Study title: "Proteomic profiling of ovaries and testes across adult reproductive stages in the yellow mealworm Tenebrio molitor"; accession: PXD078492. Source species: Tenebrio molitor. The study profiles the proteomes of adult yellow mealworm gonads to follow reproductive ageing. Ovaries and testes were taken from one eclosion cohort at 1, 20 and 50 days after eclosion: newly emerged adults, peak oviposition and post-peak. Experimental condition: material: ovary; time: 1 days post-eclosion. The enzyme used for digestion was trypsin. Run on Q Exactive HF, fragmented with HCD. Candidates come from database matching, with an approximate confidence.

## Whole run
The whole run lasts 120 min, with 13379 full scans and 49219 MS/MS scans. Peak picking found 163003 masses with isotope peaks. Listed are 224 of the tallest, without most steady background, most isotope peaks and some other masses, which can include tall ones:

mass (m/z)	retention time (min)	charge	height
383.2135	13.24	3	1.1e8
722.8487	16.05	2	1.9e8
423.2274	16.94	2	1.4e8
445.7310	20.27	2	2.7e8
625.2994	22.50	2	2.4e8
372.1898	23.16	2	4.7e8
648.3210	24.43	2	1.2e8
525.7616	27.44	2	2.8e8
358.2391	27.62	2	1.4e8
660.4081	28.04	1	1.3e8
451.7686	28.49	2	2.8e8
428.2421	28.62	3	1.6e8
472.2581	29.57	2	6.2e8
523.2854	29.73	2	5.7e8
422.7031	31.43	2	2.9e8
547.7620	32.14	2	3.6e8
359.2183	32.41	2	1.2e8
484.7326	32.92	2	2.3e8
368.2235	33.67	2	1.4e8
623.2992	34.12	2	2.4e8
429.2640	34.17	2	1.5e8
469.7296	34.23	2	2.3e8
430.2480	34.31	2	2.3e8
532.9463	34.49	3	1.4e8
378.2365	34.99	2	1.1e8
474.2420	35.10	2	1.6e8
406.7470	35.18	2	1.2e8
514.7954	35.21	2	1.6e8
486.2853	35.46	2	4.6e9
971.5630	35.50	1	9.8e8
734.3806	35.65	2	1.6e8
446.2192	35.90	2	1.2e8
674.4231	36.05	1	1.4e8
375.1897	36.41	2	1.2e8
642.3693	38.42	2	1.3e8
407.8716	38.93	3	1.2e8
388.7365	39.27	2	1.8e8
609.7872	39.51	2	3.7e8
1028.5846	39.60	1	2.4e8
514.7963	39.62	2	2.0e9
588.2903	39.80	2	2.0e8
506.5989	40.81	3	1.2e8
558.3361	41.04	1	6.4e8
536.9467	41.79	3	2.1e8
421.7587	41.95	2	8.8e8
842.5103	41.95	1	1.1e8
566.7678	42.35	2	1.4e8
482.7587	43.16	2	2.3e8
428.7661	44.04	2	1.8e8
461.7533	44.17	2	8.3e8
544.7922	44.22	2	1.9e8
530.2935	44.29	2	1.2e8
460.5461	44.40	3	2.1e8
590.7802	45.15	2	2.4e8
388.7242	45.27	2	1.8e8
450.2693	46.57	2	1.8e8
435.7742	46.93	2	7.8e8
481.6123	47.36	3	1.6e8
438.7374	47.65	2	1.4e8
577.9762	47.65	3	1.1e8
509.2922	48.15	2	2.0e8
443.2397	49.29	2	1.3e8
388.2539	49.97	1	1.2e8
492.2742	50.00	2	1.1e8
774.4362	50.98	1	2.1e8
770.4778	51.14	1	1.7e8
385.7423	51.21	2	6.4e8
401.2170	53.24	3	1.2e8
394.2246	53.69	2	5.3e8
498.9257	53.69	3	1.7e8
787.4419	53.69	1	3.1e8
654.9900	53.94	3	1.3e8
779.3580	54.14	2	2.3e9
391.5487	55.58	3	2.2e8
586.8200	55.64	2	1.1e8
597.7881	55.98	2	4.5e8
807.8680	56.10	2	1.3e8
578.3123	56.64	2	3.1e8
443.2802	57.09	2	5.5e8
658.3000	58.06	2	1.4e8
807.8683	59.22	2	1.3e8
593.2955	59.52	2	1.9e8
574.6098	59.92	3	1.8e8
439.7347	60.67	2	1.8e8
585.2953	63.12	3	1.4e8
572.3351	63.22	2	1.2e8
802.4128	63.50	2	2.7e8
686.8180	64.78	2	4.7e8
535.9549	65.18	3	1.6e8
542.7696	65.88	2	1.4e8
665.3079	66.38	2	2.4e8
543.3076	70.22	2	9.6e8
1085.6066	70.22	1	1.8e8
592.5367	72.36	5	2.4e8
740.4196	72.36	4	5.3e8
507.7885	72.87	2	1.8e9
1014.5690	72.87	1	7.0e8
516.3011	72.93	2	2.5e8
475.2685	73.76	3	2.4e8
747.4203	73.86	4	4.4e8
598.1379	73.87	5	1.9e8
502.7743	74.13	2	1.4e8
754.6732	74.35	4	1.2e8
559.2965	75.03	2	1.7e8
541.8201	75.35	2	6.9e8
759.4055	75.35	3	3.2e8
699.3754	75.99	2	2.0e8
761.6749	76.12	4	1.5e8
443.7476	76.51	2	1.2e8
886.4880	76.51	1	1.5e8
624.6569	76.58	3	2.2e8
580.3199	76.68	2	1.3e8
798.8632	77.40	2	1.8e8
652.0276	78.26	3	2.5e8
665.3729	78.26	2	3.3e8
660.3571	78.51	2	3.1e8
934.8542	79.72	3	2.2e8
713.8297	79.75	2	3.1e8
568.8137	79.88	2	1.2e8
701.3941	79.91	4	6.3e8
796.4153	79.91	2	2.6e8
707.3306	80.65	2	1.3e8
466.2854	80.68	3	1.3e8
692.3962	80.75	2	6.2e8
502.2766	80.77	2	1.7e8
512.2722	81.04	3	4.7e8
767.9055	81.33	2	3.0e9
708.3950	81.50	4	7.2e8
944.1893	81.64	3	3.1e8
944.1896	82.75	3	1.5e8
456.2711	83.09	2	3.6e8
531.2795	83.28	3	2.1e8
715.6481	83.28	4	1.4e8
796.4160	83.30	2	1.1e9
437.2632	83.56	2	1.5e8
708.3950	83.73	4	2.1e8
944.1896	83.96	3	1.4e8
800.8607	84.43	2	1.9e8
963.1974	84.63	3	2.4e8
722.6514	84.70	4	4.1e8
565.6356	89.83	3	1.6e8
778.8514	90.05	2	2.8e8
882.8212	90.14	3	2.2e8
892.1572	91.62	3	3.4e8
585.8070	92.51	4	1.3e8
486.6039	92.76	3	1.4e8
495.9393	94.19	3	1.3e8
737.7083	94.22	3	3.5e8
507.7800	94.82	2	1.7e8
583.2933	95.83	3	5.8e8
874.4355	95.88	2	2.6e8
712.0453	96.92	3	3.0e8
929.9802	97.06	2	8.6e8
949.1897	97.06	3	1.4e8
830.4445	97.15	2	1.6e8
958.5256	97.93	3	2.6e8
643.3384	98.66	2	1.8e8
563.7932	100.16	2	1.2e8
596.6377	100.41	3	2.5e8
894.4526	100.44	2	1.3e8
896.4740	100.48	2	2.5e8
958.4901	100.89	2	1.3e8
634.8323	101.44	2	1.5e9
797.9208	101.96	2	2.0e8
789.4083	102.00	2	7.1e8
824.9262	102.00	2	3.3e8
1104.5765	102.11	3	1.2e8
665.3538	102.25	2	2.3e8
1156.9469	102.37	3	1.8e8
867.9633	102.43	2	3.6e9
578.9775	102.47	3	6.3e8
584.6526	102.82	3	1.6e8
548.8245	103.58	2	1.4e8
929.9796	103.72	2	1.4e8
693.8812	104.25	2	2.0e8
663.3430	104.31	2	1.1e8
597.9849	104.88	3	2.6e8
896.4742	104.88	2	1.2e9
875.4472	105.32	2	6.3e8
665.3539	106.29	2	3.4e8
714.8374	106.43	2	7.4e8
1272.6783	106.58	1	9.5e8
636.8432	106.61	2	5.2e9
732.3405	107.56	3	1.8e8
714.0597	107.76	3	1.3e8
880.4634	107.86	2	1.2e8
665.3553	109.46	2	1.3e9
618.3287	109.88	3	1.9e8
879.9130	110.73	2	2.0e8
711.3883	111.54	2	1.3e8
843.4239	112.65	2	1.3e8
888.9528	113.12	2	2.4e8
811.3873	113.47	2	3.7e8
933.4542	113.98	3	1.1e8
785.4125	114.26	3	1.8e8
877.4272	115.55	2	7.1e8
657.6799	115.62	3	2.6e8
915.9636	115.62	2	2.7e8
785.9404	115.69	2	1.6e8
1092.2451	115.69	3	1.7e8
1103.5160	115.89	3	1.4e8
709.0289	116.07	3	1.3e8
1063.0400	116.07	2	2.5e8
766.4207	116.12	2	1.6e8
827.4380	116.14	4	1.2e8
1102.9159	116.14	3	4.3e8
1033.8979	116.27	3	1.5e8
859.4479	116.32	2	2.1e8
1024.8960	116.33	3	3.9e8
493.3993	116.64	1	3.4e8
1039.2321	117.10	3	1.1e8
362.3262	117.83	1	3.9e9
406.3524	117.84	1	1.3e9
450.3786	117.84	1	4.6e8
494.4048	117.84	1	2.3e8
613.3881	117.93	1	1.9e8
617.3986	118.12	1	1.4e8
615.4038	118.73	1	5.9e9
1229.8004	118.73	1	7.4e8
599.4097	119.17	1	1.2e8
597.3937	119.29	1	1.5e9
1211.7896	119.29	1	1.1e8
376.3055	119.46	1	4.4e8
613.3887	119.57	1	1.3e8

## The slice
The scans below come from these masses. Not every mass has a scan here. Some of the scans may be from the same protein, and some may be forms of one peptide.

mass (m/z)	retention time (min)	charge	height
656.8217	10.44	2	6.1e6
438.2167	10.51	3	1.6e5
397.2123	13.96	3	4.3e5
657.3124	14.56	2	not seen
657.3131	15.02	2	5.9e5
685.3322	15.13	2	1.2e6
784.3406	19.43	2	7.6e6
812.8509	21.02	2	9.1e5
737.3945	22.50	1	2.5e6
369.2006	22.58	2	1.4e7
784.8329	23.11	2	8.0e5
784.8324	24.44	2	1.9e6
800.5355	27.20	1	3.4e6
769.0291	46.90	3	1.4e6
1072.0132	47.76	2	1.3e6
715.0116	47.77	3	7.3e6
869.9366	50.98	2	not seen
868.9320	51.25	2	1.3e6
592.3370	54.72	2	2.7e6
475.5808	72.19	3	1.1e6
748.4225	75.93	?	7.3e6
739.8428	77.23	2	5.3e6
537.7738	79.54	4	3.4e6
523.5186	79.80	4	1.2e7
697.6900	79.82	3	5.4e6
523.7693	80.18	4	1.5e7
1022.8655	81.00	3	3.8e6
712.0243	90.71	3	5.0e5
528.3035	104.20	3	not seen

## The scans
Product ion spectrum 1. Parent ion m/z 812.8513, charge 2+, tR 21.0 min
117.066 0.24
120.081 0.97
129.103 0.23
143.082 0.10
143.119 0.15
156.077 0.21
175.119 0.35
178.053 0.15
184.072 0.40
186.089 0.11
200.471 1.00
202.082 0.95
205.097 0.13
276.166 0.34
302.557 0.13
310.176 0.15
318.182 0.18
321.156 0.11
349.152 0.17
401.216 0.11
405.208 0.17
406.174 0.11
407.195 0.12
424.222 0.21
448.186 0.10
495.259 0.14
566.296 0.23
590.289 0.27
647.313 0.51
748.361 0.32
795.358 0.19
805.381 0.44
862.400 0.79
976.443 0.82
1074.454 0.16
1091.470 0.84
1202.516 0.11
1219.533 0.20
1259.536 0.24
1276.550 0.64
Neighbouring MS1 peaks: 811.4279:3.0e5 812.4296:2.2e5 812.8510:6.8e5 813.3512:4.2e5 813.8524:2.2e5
Interpreted peaks:
117.07	a1
120.08	Imm-F
175.12	y1
184.07	b2-H2O
186.09	internal GQ
202.08	b2
205.10	internal GF
276.17	y2
321.16	a3
349.15	b3
405.21	y3
406.17	b4
590.29	y5
647.31	y6
748.36	y7
805.38	y8
862.40	y9
976.44	y10
1074.45	y11-NH3
1091.47	y11
1202.52	y12-NH3
1219.53	y12
1259.54	y13-NH3
1276.55	y13
First choice: [Carbamidomethyl]-SGFGQDNGGTGGQETR
Confidence in the match: 75%

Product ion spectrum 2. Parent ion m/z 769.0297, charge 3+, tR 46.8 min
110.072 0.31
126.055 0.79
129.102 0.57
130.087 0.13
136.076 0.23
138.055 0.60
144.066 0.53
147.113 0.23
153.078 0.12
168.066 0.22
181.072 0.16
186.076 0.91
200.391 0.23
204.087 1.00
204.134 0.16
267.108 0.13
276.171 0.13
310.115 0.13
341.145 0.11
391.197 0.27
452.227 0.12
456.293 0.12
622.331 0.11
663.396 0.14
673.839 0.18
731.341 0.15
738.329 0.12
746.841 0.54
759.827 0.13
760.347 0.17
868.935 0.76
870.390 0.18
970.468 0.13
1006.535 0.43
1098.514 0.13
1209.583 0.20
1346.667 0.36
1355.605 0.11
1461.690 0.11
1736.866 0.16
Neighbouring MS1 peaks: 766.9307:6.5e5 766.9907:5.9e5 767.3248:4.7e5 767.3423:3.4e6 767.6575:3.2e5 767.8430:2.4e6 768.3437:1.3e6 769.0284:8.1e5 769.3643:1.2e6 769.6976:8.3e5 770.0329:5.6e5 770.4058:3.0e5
Interpreted peaks: none
First choice: unassigned

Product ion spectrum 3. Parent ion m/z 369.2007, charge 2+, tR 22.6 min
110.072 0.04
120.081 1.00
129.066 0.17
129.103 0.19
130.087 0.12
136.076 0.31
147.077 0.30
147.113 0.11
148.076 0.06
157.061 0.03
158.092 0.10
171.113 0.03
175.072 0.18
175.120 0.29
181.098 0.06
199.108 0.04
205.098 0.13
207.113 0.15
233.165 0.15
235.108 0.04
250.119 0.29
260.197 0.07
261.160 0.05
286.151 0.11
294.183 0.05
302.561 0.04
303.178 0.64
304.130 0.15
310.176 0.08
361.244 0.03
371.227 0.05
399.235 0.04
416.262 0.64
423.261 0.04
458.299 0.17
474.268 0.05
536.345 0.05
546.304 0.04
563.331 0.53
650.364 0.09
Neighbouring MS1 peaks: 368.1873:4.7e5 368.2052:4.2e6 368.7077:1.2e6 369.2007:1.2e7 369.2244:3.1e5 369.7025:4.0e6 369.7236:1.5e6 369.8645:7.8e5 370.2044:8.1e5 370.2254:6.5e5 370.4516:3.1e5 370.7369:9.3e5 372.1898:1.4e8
Interpreted peaks:
120.08	Imm-F
129.07	internal GA
147.08	a2
157.06	b2-H2O
158.09	y1-NH3
171.11	internal LG
175.07	b2
175.12	y1
207.11	internal SF-CO
233.17	internal FL-CO
235.11	internal SF
261.16	internal FL
286.15	y3-NH3
303.18	y3
304.13	b3-H2O
399.24	y4-NH3
416.26	y4
546.30	y5-NH3
563.33	y5
650.36	y6
First choice: SSFLGAR
Confidence in the match: 99%

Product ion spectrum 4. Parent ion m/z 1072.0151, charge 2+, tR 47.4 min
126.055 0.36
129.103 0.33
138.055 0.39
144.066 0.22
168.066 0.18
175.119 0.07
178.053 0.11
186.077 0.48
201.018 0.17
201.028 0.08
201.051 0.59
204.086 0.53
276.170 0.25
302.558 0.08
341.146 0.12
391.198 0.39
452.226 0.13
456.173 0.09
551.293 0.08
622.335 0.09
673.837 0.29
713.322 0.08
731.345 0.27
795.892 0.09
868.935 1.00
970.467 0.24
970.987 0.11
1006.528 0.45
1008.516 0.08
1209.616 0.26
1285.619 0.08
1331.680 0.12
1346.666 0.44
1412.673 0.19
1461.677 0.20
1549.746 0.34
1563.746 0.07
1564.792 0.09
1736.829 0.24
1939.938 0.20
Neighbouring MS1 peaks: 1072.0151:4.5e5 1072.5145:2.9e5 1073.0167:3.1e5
Interpreted peaks:
138.06	ox HexNAc fragment
144.07	ox HexNAc fragment
168.07	ox HexNAc-2H2O
175.12	y1
186.08	ox HexNAc-H2O
204.09	ox HexNAc
276.17	b2
341.15	internal PNE
391.20	b3
452.23	y3
456.17	internal DPNE
551.29	y4
622.34	y5
673.84	y12++
713.32	b6-H2O
731.35	b6
868.94	Y0++
970.47	Y1++
1006.53	y9
1285.62	b12
1346.67	y12
1461.68	y13
1736.83	Y0
1939.94	Y1
First choice: FKDPNEPSTVAVYNR, carrying O-linked sugar of composition HexNAc2 (+406.159 Da) at an undetermined site
Confidence in the match: 90%

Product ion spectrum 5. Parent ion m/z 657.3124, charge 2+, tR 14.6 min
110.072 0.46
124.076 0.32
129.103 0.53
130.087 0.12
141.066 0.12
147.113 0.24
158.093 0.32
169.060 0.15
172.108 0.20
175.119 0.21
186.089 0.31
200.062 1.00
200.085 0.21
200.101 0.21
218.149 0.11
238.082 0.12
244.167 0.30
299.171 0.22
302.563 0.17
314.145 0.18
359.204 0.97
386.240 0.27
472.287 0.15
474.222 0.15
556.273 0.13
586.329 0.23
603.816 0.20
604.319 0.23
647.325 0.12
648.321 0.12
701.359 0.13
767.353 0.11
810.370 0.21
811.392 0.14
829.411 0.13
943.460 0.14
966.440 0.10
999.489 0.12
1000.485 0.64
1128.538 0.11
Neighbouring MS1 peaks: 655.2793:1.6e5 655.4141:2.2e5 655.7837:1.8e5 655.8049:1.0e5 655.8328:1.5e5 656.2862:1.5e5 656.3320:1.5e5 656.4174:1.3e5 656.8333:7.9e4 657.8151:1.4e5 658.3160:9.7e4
Interpreted peaks:
158.09	a2
169.06	b2-NH3
175.12	y1
186.09	b2
314.15	b3
359.20	y3
472.29	y4
586.33	y5
701.36	y6
829.41	y7
943.46	y8
1000.49	y9
1128.54	y10
First choice: NAQGNQN[Deamidated]NLPSR
Confidence in the match: 90%
Alternatives: NAQGNQNN[Deamidated]LPSR (prob. 5%)
The site of the modification is ambiguous.

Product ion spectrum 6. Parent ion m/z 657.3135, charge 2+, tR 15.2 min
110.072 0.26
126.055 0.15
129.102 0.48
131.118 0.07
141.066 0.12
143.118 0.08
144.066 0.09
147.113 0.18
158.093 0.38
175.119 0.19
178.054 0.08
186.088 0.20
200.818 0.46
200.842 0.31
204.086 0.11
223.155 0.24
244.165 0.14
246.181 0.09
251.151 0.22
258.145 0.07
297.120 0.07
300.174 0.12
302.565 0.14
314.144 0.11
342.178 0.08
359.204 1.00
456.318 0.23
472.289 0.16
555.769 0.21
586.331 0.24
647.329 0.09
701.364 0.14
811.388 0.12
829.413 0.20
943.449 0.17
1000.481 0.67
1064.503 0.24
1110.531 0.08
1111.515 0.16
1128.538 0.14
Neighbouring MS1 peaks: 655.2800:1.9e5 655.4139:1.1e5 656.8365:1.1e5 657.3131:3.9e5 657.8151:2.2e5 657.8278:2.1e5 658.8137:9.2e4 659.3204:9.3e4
The same precursor as scan 5. Shared peaks include scan 5's y3, y4, y5, y6, y7, y8, y9 and y10.
Interpreted peaks:
158.09	a2
175.12	y1
186.09	b2
297.12	b3-NH3
314.14	b3
342.18	y3-NH3
359.20	y3
472.29	y4
555.77	y10-H2O++
586.33	y5
701.36	y6
829.41	y7
943.45	y8
1000.48	y9
1110.53	y10-H2O
1111.52	y10-NH3
1128.54	y10
First choice: NAQGNQN[Deamidated]NLPSR
Confidence in the match: 95%

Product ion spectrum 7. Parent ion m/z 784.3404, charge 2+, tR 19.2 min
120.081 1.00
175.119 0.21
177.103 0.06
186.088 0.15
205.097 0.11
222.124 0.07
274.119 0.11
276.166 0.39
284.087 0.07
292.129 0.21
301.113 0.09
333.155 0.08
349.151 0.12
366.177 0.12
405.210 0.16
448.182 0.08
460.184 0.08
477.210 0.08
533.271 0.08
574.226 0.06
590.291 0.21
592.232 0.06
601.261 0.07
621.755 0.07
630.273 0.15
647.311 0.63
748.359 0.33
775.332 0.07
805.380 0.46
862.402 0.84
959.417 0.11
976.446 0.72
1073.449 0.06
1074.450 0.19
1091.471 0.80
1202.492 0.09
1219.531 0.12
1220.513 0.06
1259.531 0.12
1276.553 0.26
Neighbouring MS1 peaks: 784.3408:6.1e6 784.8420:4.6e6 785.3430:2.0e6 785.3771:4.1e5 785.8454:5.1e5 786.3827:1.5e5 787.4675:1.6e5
Interpreted peaks:
120.08	Imm-F
175.12	y1
177.10	internal GF-CO
186.09	internal GQ
205.10	internal GF
274.12	b3-H2O
276.17	y2
292.13	b3
301.11	internal GQD
333.16	internal FGQ
349.15	b4
405.21	y3
448.18	internal FGQD
460.18	b5-NH3
477.21	b5
533.27	y4
574.23	b6-H2O
590.29	y5
592.23	b6
601.26	y12-H2O++
647.31	y6
748.36	y7
775.33	precursor-H2O++
805.38	y8
862.40	y9
959.42	y10-NH3
976.45	y10
1074.45	y11-NH3
1091.47	y11
1219.53	y12
1259.53	y13-NH3
1276.55	y13
First choice: SGFGQDNGGTGGQETR
Confidence in the match: 99%

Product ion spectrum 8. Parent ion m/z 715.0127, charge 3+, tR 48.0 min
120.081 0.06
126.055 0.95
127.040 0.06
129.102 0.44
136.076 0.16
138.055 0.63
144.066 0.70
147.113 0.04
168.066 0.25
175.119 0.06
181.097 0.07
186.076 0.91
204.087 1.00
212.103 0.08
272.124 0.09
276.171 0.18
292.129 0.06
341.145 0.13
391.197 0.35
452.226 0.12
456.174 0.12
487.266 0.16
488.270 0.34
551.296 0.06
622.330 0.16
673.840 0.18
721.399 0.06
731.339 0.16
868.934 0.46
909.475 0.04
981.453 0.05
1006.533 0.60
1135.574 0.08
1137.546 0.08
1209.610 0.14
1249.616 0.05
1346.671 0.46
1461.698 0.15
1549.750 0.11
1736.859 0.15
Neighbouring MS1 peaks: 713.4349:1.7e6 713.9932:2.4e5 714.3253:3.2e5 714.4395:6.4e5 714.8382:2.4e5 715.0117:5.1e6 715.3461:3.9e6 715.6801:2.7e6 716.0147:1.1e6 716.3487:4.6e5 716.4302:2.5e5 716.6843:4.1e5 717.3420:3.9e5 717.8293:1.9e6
Interpreted peaks:
120.08	Imm-F
136.08	Imm-Y
138.06	ox HexNAc fragment
144.07	ox HexNAc fragment
168.07	ox HexNAc-2H2O
175.12	y1
186.08	ox HexNAc-H2O
204.09	ox HexNAc
212.10	internal PN
276.17	b2
341.15	internal PNE
391.20	b3
452.23	y3
456.17	internal DPNE
551.30	y4
622.33	y5
673.84	y12++
721.40	y6
731.34	b6
868.93	Y0++
909.48	y8
1006.53	y9
1135.57	y10
1249.62	y11
1346.67	y12
1461.70	y13
1736.86	Y0
First choice: FKDPNEPSTVAVYNR, carrying O-linked sugar of composition HexNAc2 (+406.159 Da) at an undetermined site
Confidence in the match: 90%

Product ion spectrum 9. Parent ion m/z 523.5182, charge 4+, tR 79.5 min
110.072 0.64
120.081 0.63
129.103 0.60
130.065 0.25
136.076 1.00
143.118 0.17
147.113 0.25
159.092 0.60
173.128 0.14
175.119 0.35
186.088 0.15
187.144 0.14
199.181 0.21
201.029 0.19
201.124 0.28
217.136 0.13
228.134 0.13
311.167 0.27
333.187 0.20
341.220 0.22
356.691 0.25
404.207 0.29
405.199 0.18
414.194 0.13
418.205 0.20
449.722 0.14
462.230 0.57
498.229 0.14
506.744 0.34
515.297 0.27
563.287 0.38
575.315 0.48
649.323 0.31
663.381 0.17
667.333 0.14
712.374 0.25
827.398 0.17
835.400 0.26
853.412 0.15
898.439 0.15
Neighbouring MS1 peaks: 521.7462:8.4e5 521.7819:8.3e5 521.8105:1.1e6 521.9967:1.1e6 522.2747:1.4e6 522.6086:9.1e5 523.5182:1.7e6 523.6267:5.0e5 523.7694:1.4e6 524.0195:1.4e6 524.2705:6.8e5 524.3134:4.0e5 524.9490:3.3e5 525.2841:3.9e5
Interpreted peaks:
110.07	Imm-H
120.08	Imm-F
159.09	Imm-W
175.12	y1
186.09	internal NA
228.13	internal LN
333.19	y3
341.22	internal LLN
356.69	y6++
405.20	b3-H2O
418.21	b6-H2O++
449.72	y8++
462.23	y4
498.23	y9-NH3++
506.74	y9++
563.29	y10++
575.32	y5
649.32	b5-H2O
667.33	b5
712.37	y6
827.40	y7
835.40	b6-H2O
853.41	b6
898.44	y8
First choice: EHRPFWLLNADHIEASR
Confidence in the match: 99%

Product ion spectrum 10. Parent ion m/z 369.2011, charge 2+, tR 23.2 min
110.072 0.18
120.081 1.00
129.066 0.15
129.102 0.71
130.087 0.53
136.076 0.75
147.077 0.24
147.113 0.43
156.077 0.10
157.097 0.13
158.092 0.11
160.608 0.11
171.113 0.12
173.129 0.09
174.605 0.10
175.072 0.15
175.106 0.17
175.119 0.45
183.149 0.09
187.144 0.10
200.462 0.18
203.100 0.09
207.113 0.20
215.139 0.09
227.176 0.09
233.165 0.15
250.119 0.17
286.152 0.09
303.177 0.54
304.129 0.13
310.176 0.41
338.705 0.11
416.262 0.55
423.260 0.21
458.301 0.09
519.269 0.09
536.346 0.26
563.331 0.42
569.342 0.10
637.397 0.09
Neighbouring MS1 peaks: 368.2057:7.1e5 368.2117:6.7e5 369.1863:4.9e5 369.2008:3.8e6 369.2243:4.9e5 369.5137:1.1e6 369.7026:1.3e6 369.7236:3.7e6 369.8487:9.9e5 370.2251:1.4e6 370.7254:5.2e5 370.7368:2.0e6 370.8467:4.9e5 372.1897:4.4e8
Same precursor as scan 3. The peaks in common include that scan's b2, y1, y3, y4 and y5.
Interpreted peaks:
120.08	Imm-F
147.08	a2
158.09	y1-NH3
175.07	b2
175.12	y1
286.15	y3-NH3
303.18	y3
304.13	b3-H2O
416.26	y4
563.33	y5
First choice: SSFLGAR
Confidence in the match: 99%

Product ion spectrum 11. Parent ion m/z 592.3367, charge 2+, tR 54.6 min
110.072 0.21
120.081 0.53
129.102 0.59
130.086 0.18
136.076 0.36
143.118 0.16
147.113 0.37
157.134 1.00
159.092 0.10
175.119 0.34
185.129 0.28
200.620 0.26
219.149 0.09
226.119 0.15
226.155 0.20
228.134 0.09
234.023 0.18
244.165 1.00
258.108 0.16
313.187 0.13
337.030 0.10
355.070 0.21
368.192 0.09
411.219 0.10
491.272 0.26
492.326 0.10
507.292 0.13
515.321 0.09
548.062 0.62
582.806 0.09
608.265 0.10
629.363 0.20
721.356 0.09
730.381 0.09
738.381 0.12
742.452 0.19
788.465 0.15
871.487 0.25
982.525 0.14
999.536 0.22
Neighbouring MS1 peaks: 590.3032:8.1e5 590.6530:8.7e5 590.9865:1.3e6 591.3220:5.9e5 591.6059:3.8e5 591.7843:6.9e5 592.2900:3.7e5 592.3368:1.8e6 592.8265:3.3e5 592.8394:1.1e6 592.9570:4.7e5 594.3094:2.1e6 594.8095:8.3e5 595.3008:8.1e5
Interpreted peaks:
129.10	y1-H2O
130.09	y1-NH3
147.11	y1
157.13	a2
185.13	b2
226.16	y2-H2O
228.13	internal LN
244.17	y2
258.11	internal QE
313.19	b3
491.27	y9-H2O++
515.32	y5
629.36	y6
742.45	y7
871.49	y8
982.53	y9-NH3
First choice: AIQELNGTIPK
Confidence in the match: 99%

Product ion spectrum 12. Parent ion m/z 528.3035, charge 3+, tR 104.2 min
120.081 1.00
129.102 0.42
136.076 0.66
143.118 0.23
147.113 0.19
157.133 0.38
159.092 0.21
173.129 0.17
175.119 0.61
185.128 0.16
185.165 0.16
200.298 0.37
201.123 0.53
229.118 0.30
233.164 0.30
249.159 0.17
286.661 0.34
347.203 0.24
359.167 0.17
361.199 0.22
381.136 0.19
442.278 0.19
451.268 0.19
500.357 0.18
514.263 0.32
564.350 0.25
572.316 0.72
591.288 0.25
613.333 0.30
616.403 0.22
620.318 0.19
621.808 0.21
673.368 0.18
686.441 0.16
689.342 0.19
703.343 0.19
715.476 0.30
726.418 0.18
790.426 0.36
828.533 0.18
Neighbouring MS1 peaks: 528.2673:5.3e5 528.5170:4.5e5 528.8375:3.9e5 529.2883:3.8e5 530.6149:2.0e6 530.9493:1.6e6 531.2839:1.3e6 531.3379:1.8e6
Interpreted peaks:
136.08	Imm-Y
157.13	a2
175.12	y1
185.13	b2
286.66	y5++
347.20	y3
572.32	y5
613.33	internal PPLAAY
673.37	y6
First choice: AIPPLAAYLTPQATR
Confidence in the match: 90%

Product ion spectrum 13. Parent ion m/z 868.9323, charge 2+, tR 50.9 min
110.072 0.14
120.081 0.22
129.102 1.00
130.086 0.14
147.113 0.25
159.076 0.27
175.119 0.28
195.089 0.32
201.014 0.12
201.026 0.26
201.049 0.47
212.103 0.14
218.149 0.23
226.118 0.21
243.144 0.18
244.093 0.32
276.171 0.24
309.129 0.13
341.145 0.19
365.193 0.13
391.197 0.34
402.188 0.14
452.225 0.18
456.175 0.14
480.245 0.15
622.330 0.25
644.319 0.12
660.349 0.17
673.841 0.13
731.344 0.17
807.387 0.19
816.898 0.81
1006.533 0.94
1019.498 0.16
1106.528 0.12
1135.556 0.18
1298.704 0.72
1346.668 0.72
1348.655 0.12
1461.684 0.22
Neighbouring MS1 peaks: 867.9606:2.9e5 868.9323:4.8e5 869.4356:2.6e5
Interpreted peaks:
120.08	Imm-F
175.12	y1
276.17	b2
341.15	internal PNE
391.20	b3
452.23	y3
456.18	internal DPNE
622.33	y5
673.84	y12++
1006.53	y9
1346.67	y12
1461.68	y13
First choice: FKDPNEPSTVAVYNR
Confidence in the match: 99%

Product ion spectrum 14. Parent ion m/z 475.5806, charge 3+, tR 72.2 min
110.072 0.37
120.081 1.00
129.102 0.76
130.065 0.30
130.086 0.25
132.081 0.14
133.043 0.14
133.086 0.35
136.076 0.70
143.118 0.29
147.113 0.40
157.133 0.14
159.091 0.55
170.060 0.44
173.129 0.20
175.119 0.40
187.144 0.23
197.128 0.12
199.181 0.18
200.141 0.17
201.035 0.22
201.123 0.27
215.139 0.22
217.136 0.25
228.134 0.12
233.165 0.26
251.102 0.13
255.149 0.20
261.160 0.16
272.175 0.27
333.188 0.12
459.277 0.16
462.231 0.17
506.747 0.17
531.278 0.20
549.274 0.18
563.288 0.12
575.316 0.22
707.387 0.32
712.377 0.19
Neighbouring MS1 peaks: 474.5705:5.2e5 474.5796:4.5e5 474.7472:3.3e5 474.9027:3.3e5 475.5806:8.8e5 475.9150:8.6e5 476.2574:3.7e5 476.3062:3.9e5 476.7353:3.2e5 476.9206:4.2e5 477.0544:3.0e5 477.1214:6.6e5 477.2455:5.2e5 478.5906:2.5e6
Against scan 9, the neutral mass is about 666.32 Da lighter. The peaks in common include scan 9's y1, y3, y4, y5, y6, y9++ and y10++.
Interpreted peaks:
110.07	Imm-H
159.09	Imm-W
175.12	y1
272.18	a2
333.19	y3
462.23	y4
506.75	y9++
563.29	y10++
575.32	y5
712.38	y6
First choice: WLLNADHIEASR
Confidence in the match: 99%

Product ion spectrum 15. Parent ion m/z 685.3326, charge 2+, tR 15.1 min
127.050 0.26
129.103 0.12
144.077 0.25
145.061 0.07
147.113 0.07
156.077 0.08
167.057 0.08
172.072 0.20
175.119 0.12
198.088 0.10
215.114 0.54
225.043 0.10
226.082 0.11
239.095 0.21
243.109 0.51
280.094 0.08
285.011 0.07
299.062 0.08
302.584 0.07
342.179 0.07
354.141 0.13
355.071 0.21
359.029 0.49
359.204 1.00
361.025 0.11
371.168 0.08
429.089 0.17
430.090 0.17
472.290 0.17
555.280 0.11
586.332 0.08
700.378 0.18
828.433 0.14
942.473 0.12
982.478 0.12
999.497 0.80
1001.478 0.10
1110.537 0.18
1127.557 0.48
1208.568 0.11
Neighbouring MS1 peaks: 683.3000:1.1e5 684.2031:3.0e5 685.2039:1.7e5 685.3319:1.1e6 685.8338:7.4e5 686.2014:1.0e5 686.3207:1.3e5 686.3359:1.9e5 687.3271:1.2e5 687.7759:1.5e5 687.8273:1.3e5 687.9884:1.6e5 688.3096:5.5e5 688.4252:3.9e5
Against scan 6, the neutral mass is about 56.04 Da heavier. Shared peaks include scan 6's y1, y3, y4 and y5. Moved by the same mass: that scan's y8 to 999.50 (y9 here).
Interpreted peaks:
144.08	a1
172.07	b1
175.12	y1
215.11	a2
226.08	b2-NH3
243.11	b2
342.18	y3-NH3
354.14	b3-NH3
359.20	y3
371.17	b3
472.29	y4
555.28	y10-H2O++
586.33	y5
700.38	y6
828.43	y7
942.47	y8
982.48	y9-NH3
999.50	y9
1110.54	y10-NH3
1127.56	y10
First choice: [Carbamidomethyl]-NAQGNQNNLPSR
Confidence in the match: 85%

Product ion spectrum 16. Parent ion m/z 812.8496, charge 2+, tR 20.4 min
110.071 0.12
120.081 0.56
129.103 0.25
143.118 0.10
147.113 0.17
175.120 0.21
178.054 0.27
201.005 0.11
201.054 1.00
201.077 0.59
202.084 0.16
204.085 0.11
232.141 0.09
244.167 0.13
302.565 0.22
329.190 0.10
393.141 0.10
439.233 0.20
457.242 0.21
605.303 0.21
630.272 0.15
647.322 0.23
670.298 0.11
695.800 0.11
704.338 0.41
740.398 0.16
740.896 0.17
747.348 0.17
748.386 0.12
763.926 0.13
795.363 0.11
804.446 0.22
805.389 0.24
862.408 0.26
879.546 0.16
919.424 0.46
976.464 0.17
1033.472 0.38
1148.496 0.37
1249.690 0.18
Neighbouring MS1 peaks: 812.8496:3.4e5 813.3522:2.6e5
Against scan 7, the neutral mass is about 57.02 Da heavier. The peaks in common include scan 7's y1. Shifted by that mass: scan 7's y5 to 647.32, y6 to 704.34, y7 to 805.39, y8 to 862.41, y9 to 919.42.
Interpreted peaks:
120.08	Imm-F
175.12	y1
630.27	y12-NH3++
647.32	y5
704.34	y6
805.39	y7
862.41	y8
919.42	y9
1033.47	y10
1148.50	y11
First choice: SGFGQDNGGTGGQE[Carbamidomethyl]TR
Confidence in the match: 70%

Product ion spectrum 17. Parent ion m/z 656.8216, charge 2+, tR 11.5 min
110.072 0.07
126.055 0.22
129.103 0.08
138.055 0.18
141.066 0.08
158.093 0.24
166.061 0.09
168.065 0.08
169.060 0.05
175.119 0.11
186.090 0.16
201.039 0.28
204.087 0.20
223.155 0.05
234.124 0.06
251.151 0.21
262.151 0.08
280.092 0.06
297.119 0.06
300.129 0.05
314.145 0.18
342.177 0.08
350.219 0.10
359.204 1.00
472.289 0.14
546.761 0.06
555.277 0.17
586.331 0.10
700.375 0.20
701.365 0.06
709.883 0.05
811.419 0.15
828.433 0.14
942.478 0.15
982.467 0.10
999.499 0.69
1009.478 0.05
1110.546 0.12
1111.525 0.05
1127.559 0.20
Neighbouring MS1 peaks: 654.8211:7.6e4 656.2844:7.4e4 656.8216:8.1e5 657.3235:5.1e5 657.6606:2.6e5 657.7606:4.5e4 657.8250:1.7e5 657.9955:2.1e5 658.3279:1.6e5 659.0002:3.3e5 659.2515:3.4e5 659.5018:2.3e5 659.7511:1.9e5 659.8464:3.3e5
Against scan 15, the neutral mass is about 57.02 Da lighter. Recurring here: scan 15's y3, y4, y5, y6, y7, y8, y9 and y10. Moved by the same mass: that scan's b2 to 186.09, b3 to 314.15.
Interpreted peaks:
158.09	a2
169.06	b2-NH3
175.12	y1
186.09	b2
262.15	y2
297.12	b3-NH3
300.13	internal QGN
314.15	b3
342.18	y3-NH3
359.20	y3
472.29	y4
555.28	y10-H2O++
586.33	y5
700.38	y6
828.43	y7
942.48	y8
982.47	y9-NH3
999.50	y9
1127.56	y10
First choice: NAQGNQNNLPSR
Confidence in the match: 99%

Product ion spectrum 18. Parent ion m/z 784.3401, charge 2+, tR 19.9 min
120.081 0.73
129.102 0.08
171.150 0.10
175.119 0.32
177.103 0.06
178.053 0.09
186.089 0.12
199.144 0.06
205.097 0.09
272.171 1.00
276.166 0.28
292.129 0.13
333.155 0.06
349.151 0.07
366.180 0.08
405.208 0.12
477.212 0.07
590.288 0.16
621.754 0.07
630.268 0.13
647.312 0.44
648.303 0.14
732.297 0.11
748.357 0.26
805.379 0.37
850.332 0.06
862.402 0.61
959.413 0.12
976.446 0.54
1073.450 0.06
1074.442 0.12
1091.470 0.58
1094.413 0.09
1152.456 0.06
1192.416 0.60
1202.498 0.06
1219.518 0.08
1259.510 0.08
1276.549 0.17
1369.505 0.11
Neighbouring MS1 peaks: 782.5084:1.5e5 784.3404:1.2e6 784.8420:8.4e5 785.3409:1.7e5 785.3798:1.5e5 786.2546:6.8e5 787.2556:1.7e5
The same precursor as scan 7. Recurring here: that scan's y5, y6, y7, y8, y9, y10, y11 and y13.
Interpreted peaks:
120.08	Imm-F
175.12	y1
177.10	internal GF-CO
186.09	internal GQ
205.10	internal GF
276.17	y2
292.13	b3
333.16	internal FGQ
349.15	b4
405.21	y3
477.21	b5
590.29	y5
630.27	y13-NH3++
647.31	y6
748.36	y7
805.38	y8
862.40	y9
959.41	y10-NH3
976.45	y10
1073.45	y11-H2O
1074.44	y11-NH3
1091.47	y11
1202.50	y12-NH3
1276.55	y13
First choice: SGFGQDNGGTGGQETR
Confidence in the match: 99%

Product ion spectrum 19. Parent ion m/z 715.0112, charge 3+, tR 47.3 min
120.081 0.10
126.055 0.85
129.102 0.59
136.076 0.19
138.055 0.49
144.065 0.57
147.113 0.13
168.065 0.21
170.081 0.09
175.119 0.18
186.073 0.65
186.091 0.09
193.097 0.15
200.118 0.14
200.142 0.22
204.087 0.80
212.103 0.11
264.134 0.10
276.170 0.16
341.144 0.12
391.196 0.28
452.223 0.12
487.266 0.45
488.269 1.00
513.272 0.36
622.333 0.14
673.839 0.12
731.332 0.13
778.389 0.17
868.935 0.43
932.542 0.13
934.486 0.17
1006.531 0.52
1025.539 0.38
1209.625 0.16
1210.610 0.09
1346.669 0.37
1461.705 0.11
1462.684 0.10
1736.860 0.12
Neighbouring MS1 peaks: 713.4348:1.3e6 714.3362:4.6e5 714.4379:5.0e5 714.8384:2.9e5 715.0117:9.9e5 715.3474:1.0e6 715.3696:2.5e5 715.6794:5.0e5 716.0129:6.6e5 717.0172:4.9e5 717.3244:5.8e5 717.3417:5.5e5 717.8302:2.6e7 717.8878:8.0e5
Interpreted peaks:
120.08	Imm-F
136.08	Imm-Y
138.06	ox HexNAc fragment
144.07	ox HexNAc fragment
168.07	ox HexNAc-2H2O
175.12	y1
186.07	ox HexNAc-H2O
204.09	ox HexNAc
212.10	internal PN
276.17	b2
341.14	internal PNE
391.20	b3
452.22	y3
622.33	y5
673.84	y12++
731.33	b6
868.94	Y0++
1006.53	y9
1346.67	y12
1461.71	y13
1736.86	Y0
First choice: FKDPNEPSTVAVYNR with O-linked sugar of composition HexNAc2 (+406.159 Da) (unlocalised)
Confidence in the match: 90%

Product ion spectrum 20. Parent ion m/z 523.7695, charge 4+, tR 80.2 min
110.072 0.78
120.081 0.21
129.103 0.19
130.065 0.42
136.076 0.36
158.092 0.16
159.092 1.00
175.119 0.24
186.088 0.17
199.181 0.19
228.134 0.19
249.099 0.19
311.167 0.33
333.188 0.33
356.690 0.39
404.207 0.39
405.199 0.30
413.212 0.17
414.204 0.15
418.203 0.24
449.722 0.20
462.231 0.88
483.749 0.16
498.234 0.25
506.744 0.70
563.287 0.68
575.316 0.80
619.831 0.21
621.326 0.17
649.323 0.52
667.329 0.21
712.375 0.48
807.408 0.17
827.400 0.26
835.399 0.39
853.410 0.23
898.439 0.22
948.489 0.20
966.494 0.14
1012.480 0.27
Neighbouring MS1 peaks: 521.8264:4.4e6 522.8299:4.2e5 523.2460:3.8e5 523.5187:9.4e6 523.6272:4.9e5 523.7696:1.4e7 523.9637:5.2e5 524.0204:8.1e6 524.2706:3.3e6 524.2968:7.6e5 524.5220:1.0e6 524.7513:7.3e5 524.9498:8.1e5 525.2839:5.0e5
Interpreted peaks:
110.07	Imm-H
120.08	Imm-F
158.09	y1-NH3
159.09	Imm-W
175.12	y1
186.09	internal NA
228.13	internal LN
249.10	b2-H2O
333.19	y3
356.69	y6++
405.20	b3-H2O
414.20	y7++
418.20	b6-H2O++
449.72	y8++
462.23	y4
483.75	b7++
498.23	y9-NH3++
506.74	y9++
563.29	y10++
575.32	y5
619.83	y11++
649.32	b5-H2O
667.33	b5
712.38	y6
827.40	y7
835.40	b6-H2O
853.41	b6
898.44	y8
948.49	b7-H2O
966.49	b7
1012.48	y9
First choice: EHRPFWLLNADHIEASR via the M+1 peak
Confidence in the match: 99%

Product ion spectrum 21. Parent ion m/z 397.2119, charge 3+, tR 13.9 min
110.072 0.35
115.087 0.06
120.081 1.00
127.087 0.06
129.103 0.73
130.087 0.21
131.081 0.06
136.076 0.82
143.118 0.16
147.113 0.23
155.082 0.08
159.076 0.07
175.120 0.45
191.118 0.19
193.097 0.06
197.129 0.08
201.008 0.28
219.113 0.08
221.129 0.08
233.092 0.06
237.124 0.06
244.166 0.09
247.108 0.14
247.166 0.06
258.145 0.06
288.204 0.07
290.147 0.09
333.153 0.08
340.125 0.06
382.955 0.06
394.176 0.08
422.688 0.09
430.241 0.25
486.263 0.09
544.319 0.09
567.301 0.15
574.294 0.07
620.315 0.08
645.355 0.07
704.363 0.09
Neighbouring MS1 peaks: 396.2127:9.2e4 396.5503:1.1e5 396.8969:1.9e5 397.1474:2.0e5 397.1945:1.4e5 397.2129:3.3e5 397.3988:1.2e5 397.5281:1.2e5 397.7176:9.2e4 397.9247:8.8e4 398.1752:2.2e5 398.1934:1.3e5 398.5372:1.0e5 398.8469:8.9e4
Interpreted peaks:
110.07	Imm-H
120.08	Imm-F
175.12	y1
191.12	a2
219.11	b2
430.24	y4
567.30	y5
704.36	y6
First choice: FAGPIHHPTGR
Confidence in the match: 98%

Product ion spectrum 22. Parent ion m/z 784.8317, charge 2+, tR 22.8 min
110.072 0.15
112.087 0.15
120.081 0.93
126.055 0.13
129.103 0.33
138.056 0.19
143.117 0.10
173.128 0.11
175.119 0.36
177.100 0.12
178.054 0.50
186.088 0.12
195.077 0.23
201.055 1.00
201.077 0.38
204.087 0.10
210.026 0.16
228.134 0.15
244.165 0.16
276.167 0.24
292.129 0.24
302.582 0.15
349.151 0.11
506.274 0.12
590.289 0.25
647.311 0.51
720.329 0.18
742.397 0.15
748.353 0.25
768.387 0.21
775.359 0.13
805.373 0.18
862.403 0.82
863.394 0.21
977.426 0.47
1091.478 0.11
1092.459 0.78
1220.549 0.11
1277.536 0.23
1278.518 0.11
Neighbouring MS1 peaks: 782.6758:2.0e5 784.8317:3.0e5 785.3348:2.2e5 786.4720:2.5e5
Relative to scan 7, this peptide measures about 0.98 Da heavier. Shared peaks include that scan's b4, y1, y2, y5, y6, y7, y8 and y9. Moved by the same mass: scan 7's y10 to 977.43, y11 to 1092.46, y13 to 1277.54.
Interpreted peaks:
112.09	Imm-R-NH3
120.08	Imm-F
175.12	y1
186.09	internal GQ
276.17	y2
292.13	b3
349.15	b4
590.29	y5
647.31	y6
748.35	y7
805.37	y8
862.40	y9
977.43	y10
1092.46	y11
1277.54	y13
First choice: SGFGQDN[Deamidated]GGTGGQETR
Confidence in the match: 99%

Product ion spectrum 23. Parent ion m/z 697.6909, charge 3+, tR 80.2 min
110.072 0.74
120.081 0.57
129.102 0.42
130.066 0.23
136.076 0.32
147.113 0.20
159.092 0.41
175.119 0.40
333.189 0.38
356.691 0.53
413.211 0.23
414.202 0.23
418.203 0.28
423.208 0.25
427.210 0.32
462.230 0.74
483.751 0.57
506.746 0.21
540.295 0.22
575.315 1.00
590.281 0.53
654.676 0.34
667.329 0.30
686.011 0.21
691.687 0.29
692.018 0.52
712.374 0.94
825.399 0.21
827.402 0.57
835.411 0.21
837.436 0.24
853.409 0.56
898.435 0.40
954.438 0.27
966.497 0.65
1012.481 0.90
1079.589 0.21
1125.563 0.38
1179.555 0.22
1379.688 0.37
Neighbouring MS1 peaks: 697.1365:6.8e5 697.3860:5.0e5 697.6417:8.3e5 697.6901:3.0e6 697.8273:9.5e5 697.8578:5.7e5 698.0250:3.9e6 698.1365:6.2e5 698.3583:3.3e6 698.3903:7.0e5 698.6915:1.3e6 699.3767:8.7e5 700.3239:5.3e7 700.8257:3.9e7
Same neutral mass as scan 9, at another charge. The peaks in common include that scan's y3, y4, y5, y6, y6++, y7, y8 and y9++.
Interpreted peaks:
110.07	Imm-H
120.08	Imm-F
159.09	Imm-W
175.12	y1
333.19	y3
356.69	y6++
414.20	y7++
418.20	b6-H2O++
423.21	b3
427.21	b6++
462.23	y4
483.75	b7++
506.75	y9++
540.30	b8++
575.32	y5
654.68	y16+++
667.33	b5
691.69	precursor-H2O+++
692.02	precursor-NH3+++
712.37	y6
827.40	y7
853.41	b6
898.44	y8
966.50	b7
1012.48	y9
1079.59	b8
1125.56	y10
1379.69	b11
First choice: EHRPFWLLNADHIEASR
Confidence in the match: 99%

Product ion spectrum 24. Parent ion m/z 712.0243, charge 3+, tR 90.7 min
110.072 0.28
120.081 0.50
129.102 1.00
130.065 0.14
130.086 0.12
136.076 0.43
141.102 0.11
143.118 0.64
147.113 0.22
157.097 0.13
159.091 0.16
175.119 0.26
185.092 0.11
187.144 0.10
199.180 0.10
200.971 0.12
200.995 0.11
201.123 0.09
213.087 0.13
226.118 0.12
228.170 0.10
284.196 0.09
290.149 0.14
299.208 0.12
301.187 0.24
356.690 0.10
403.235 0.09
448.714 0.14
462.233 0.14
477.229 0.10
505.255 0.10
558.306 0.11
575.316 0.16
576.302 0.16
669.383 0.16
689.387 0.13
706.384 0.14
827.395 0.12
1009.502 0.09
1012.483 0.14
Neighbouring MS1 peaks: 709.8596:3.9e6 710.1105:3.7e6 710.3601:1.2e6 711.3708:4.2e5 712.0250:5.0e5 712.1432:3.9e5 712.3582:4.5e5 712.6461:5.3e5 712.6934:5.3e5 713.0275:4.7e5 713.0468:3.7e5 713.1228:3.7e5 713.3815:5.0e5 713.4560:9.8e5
Interpreted peaks: none
First choice: unassigned

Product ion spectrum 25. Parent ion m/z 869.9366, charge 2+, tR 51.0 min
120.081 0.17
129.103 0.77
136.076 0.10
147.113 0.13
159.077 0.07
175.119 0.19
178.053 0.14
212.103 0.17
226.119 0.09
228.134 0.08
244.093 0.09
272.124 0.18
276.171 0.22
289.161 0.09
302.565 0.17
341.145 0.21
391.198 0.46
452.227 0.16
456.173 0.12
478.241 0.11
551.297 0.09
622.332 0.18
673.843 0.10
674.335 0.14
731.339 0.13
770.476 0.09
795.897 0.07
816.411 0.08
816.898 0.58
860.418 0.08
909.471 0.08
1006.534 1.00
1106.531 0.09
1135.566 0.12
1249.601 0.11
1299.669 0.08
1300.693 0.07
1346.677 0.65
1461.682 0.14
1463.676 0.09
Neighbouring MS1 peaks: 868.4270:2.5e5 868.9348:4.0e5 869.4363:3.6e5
Interpreted peaks:
120.08	Imm-F
136.08	Imm-Y
175.12	y1
212.10	internal PN
244.09	internal NE
276.17	b2
289.16	y2
341.15	internal PNE
391.20	b3
452.23	y3
456.17	internal DPNE
551.30	y4
622.33	y5
673.84	y12++
731.34	b6
860.42	precursor-NH3++
909.47	y8
1006.53	y9
1135.57	y10
1249.60	y11
1346.68	y12
1461.68	y13
First choice: FKDPNEPSTVAVYNR via the M+2 peak
Confidence in the match: 99%

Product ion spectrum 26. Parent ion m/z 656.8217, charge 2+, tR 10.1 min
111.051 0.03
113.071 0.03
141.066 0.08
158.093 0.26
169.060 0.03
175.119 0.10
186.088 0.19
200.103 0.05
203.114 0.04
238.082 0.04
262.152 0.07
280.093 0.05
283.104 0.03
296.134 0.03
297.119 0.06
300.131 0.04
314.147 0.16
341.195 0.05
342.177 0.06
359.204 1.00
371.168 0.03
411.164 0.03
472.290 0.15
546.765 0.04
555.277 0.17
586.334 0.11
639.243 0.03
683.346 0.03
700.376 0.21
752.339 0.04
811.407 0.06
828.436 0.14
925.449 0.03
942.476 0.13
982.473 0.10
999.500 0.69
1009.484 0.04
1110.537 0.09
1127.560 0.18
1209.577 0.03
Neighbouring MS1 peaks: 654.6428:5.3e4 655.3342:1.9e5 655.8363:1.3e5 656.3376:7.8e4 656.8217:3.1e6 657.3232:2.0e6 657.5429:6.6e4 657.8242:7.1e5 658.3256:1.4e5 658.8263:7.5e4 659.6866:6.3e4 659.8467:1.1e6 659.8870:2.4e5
The same precursor as scan 17. Shared peaks include that scan's y3, y4, y5, y6, y7, y8, y9 and y10.
Interpreted peaks:
158.09	a2
169.06	b2-NH3
175.12	y1
186.09	b2
200.10	internal AQ
262.15	y2
296.13	b3-H2O
297.12	b3-NH3
300.13	internal QGN
314.15	b3
341.20	y3-H2O
342.18	y3-NH3
359.20	y3
371.17	b4
472.29	y4
555.28	y10-H2O++
586.33	y5
683.35	y6-NH3
700.38	y6
811.41	y7-NH3
828.44	y7
925.45	y8-NH3
942.48	y8
982.47	y9-NH3
999.50	y9
1110.54	y10-NH3
1127.56	y10
First choice: NAQGNQNNLPSR
Confidence in the match: 99%

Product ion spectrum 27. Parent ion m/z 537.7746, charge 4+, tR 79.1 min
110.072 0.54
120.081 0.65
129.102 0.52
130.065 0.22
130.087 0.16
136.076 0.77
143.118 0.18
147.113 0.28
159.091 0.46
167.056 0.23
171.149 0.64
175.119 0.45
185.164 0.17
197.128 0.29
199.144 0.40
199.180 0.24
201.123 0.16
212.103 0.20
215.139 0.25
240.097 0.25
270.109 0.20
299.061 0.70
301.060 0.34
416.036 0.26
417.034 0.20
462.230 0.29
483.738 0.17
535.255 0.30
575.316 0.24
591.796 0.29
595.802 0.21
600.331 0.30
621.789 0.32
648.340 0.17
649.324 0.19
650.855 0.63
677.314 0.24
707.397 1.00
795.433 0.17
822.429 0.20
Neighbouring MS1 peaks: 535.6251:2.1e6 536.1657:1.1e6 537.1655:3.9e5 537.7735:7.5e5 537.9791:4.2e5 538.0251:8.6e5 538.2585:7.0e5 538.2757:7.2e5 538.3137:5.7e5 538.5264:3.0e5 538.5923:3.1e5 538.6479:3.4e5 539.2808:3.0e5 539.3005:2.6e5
Interpreted peaks:
110.07	Imm-H
120.08	Imm-F
159.09	Imm-W
175.12	y1
462.23	y4
535.26	y9++
575.32	y5
591.80	y10++
648.34	y11++
649.32	b5-H2O
First choice: EHRPFWLLNADH[Carbamidomethyl]IEASR
Confidence in the match: 30%
Alternatives: EHRPFWLLNAD[Carbamidomethyl]HIEASR (prob. 10%)
The site of the modification is ambiguous.

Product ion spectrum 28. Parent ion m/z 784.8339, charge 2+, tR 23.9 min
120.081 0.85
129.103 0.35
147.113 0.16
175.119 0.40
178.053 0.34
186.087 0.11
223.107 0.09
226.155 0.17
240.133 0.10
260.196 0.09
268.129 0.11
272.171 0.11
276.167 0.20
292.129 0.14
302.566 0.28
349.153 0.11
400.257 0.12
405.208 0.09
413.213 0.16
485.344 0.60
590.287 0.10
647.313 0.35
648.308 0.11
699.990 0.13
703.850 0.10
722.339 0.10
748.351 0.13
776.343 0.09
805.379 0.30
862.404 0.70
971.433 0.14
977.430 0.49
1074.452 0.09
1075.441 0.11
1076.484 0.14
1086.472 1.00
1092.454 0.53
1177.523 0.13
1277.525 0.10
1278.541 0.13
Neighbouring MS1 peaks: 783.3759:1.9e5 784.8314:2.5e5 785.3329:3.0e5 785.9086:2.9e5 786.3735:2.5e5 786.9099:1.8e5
Same precursor as scan 22. Shared peaks include scan 22's y5, y6, y7, y8, y9, y10, y11 and y13.
Interpreted peaks:
120.08	Imm-F
175.12	y1
186.09	internal GQ
276.17	y2
292.13	b3
349.15	b4
405.21	y3
590.29	y5
647.31	y6
748.35	y7
805.38	y8
862.40	y9
977.43	y10
1074.45	y11-H2O
1075.44	y11-NH3
1092.45	y11
1277.53	y13
First choice: SGFGQDN[Deamidated]GGTGGQETR
Confidence in the match: 99%

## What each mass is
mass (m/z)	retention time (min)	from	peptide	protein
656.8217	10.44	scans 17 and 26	NAQGNQNNLPSR	Nipped-B protein (A0A8J6HFA6)
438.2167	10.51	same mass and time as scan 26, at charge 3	NAQGNQNNLPSR	Nipped-B protein (A0A8J6HFA6)
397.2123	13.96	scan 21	FAGPIHHPTGR	Nipped-B protein (A0A8J6HFA6)
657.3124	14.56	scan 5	NAQGNQN[Deamidated]NLPSR (site uncertain)	Nipped-B protein (A0A8J6HFA6)
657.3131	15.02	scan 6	NAQGNQN[Deamidated]NLPSR	Nipped-B protein (A0A8J6HFA6)
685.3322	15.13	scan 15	[Carbamidomethyl]-NAQGNQNNLPSR	Nipped-B protein (A0A8J6HFA6)
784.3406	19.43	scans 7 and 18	SGFGQDNGGTGGQETR	Nipped-B protein (A0A8J6HFA6)
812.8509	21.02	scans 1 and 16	[Carbamidomethyl]-SGFGQDNGGTGGQETR (uncertain)	Nipped-B protein (A0A8J6HFA6), if the peptide is right
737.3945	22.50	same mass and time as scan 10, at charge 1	SSFLGAR	Nipped-B protein (A0A8J6HFA6)
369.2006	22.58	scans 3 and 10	SSFLGAR	Nipped-B protein (A0A8J6HFA6)
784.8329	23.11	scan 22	SGFGQDN[Deamidated]GGTGGQETR	Nipped-B protein (A0A8J6HFA6)
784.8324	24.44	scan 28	SGFGQDN[Deamidated]GGTGGQETR	Nipped-B protein (A0A8J6HFA6)
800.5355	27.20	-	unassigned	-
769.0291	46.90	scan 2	unassigned	-
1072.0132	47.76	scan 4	FKDPNEPSTVAVYNR plus O-linked sugar of composition HexNAc2 (+406.159 Da), site not determined	Nipped-B protein (A0A8J6HFA6)
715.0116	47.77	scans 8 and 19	FKDPNEPSTVAVYNR with O-linked sugar of composition HexNAc2 (+406.159 Da); the site is not settled	Nipped-B protein (A0A8J6HFA6)
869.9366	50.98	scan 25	FKDPNEPSTVAVYNR via the M+2 peak	Nipped-B protein (A0A8J6HFA6)
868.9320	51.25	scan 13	FKDPNEPSTVAVYNR	Nipped-B protein (A0A8J6HFA6)
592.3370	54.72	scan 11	AIQELNGTIPK	Nipped-B protein (A0A8J6HFA6)
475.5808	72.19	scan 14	WLLNADHIEASR	Nipped-B protein (A0A8J6HFA6)
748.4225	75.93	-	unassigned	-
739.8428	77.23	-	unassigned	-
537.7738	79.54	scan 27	EHRPFWLLNADH[Carbamidomethyl]IEASR (only a guess)	Nipped-B protein (A0A8J6HFA6), if the peptide is right
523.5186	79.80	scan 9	EHRPFWLLNADHIEASR	Nipped-B protein (A0A8J6HFA6)
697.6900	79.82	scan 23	EHRPFWLLNADHIEASR	Nipped-B protein (A0A8J6HFA6)
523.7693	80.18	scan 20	EHRPFWLLNADHIEASR via the M+1 peak	Nipped-B protein (A0A8J6HFA6)
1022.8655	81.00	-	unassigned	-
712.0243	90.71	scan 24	unassigned	-
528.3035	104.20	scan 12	AIPPLAAYLTPQATR	Nipped-B protein (A0A8J6HFA6)

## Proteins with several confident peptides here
- Scans 3, 4, 5, 6, 7, 8, 9, 10, 11, 12, 13, 14, 15, 17, 18, 19, 20, 21, 22, 23, 25, 26 and 28: 9 peptides of Nipped-B protein (GEV33_009693, A0A8J6HFA6). These scans cover residues 330-340, 360-374, 376-386, 2512-2526, 2556-2600 and 2609-2615 of its 2616 residues. Scans 1, 16 and 27 may belong here too.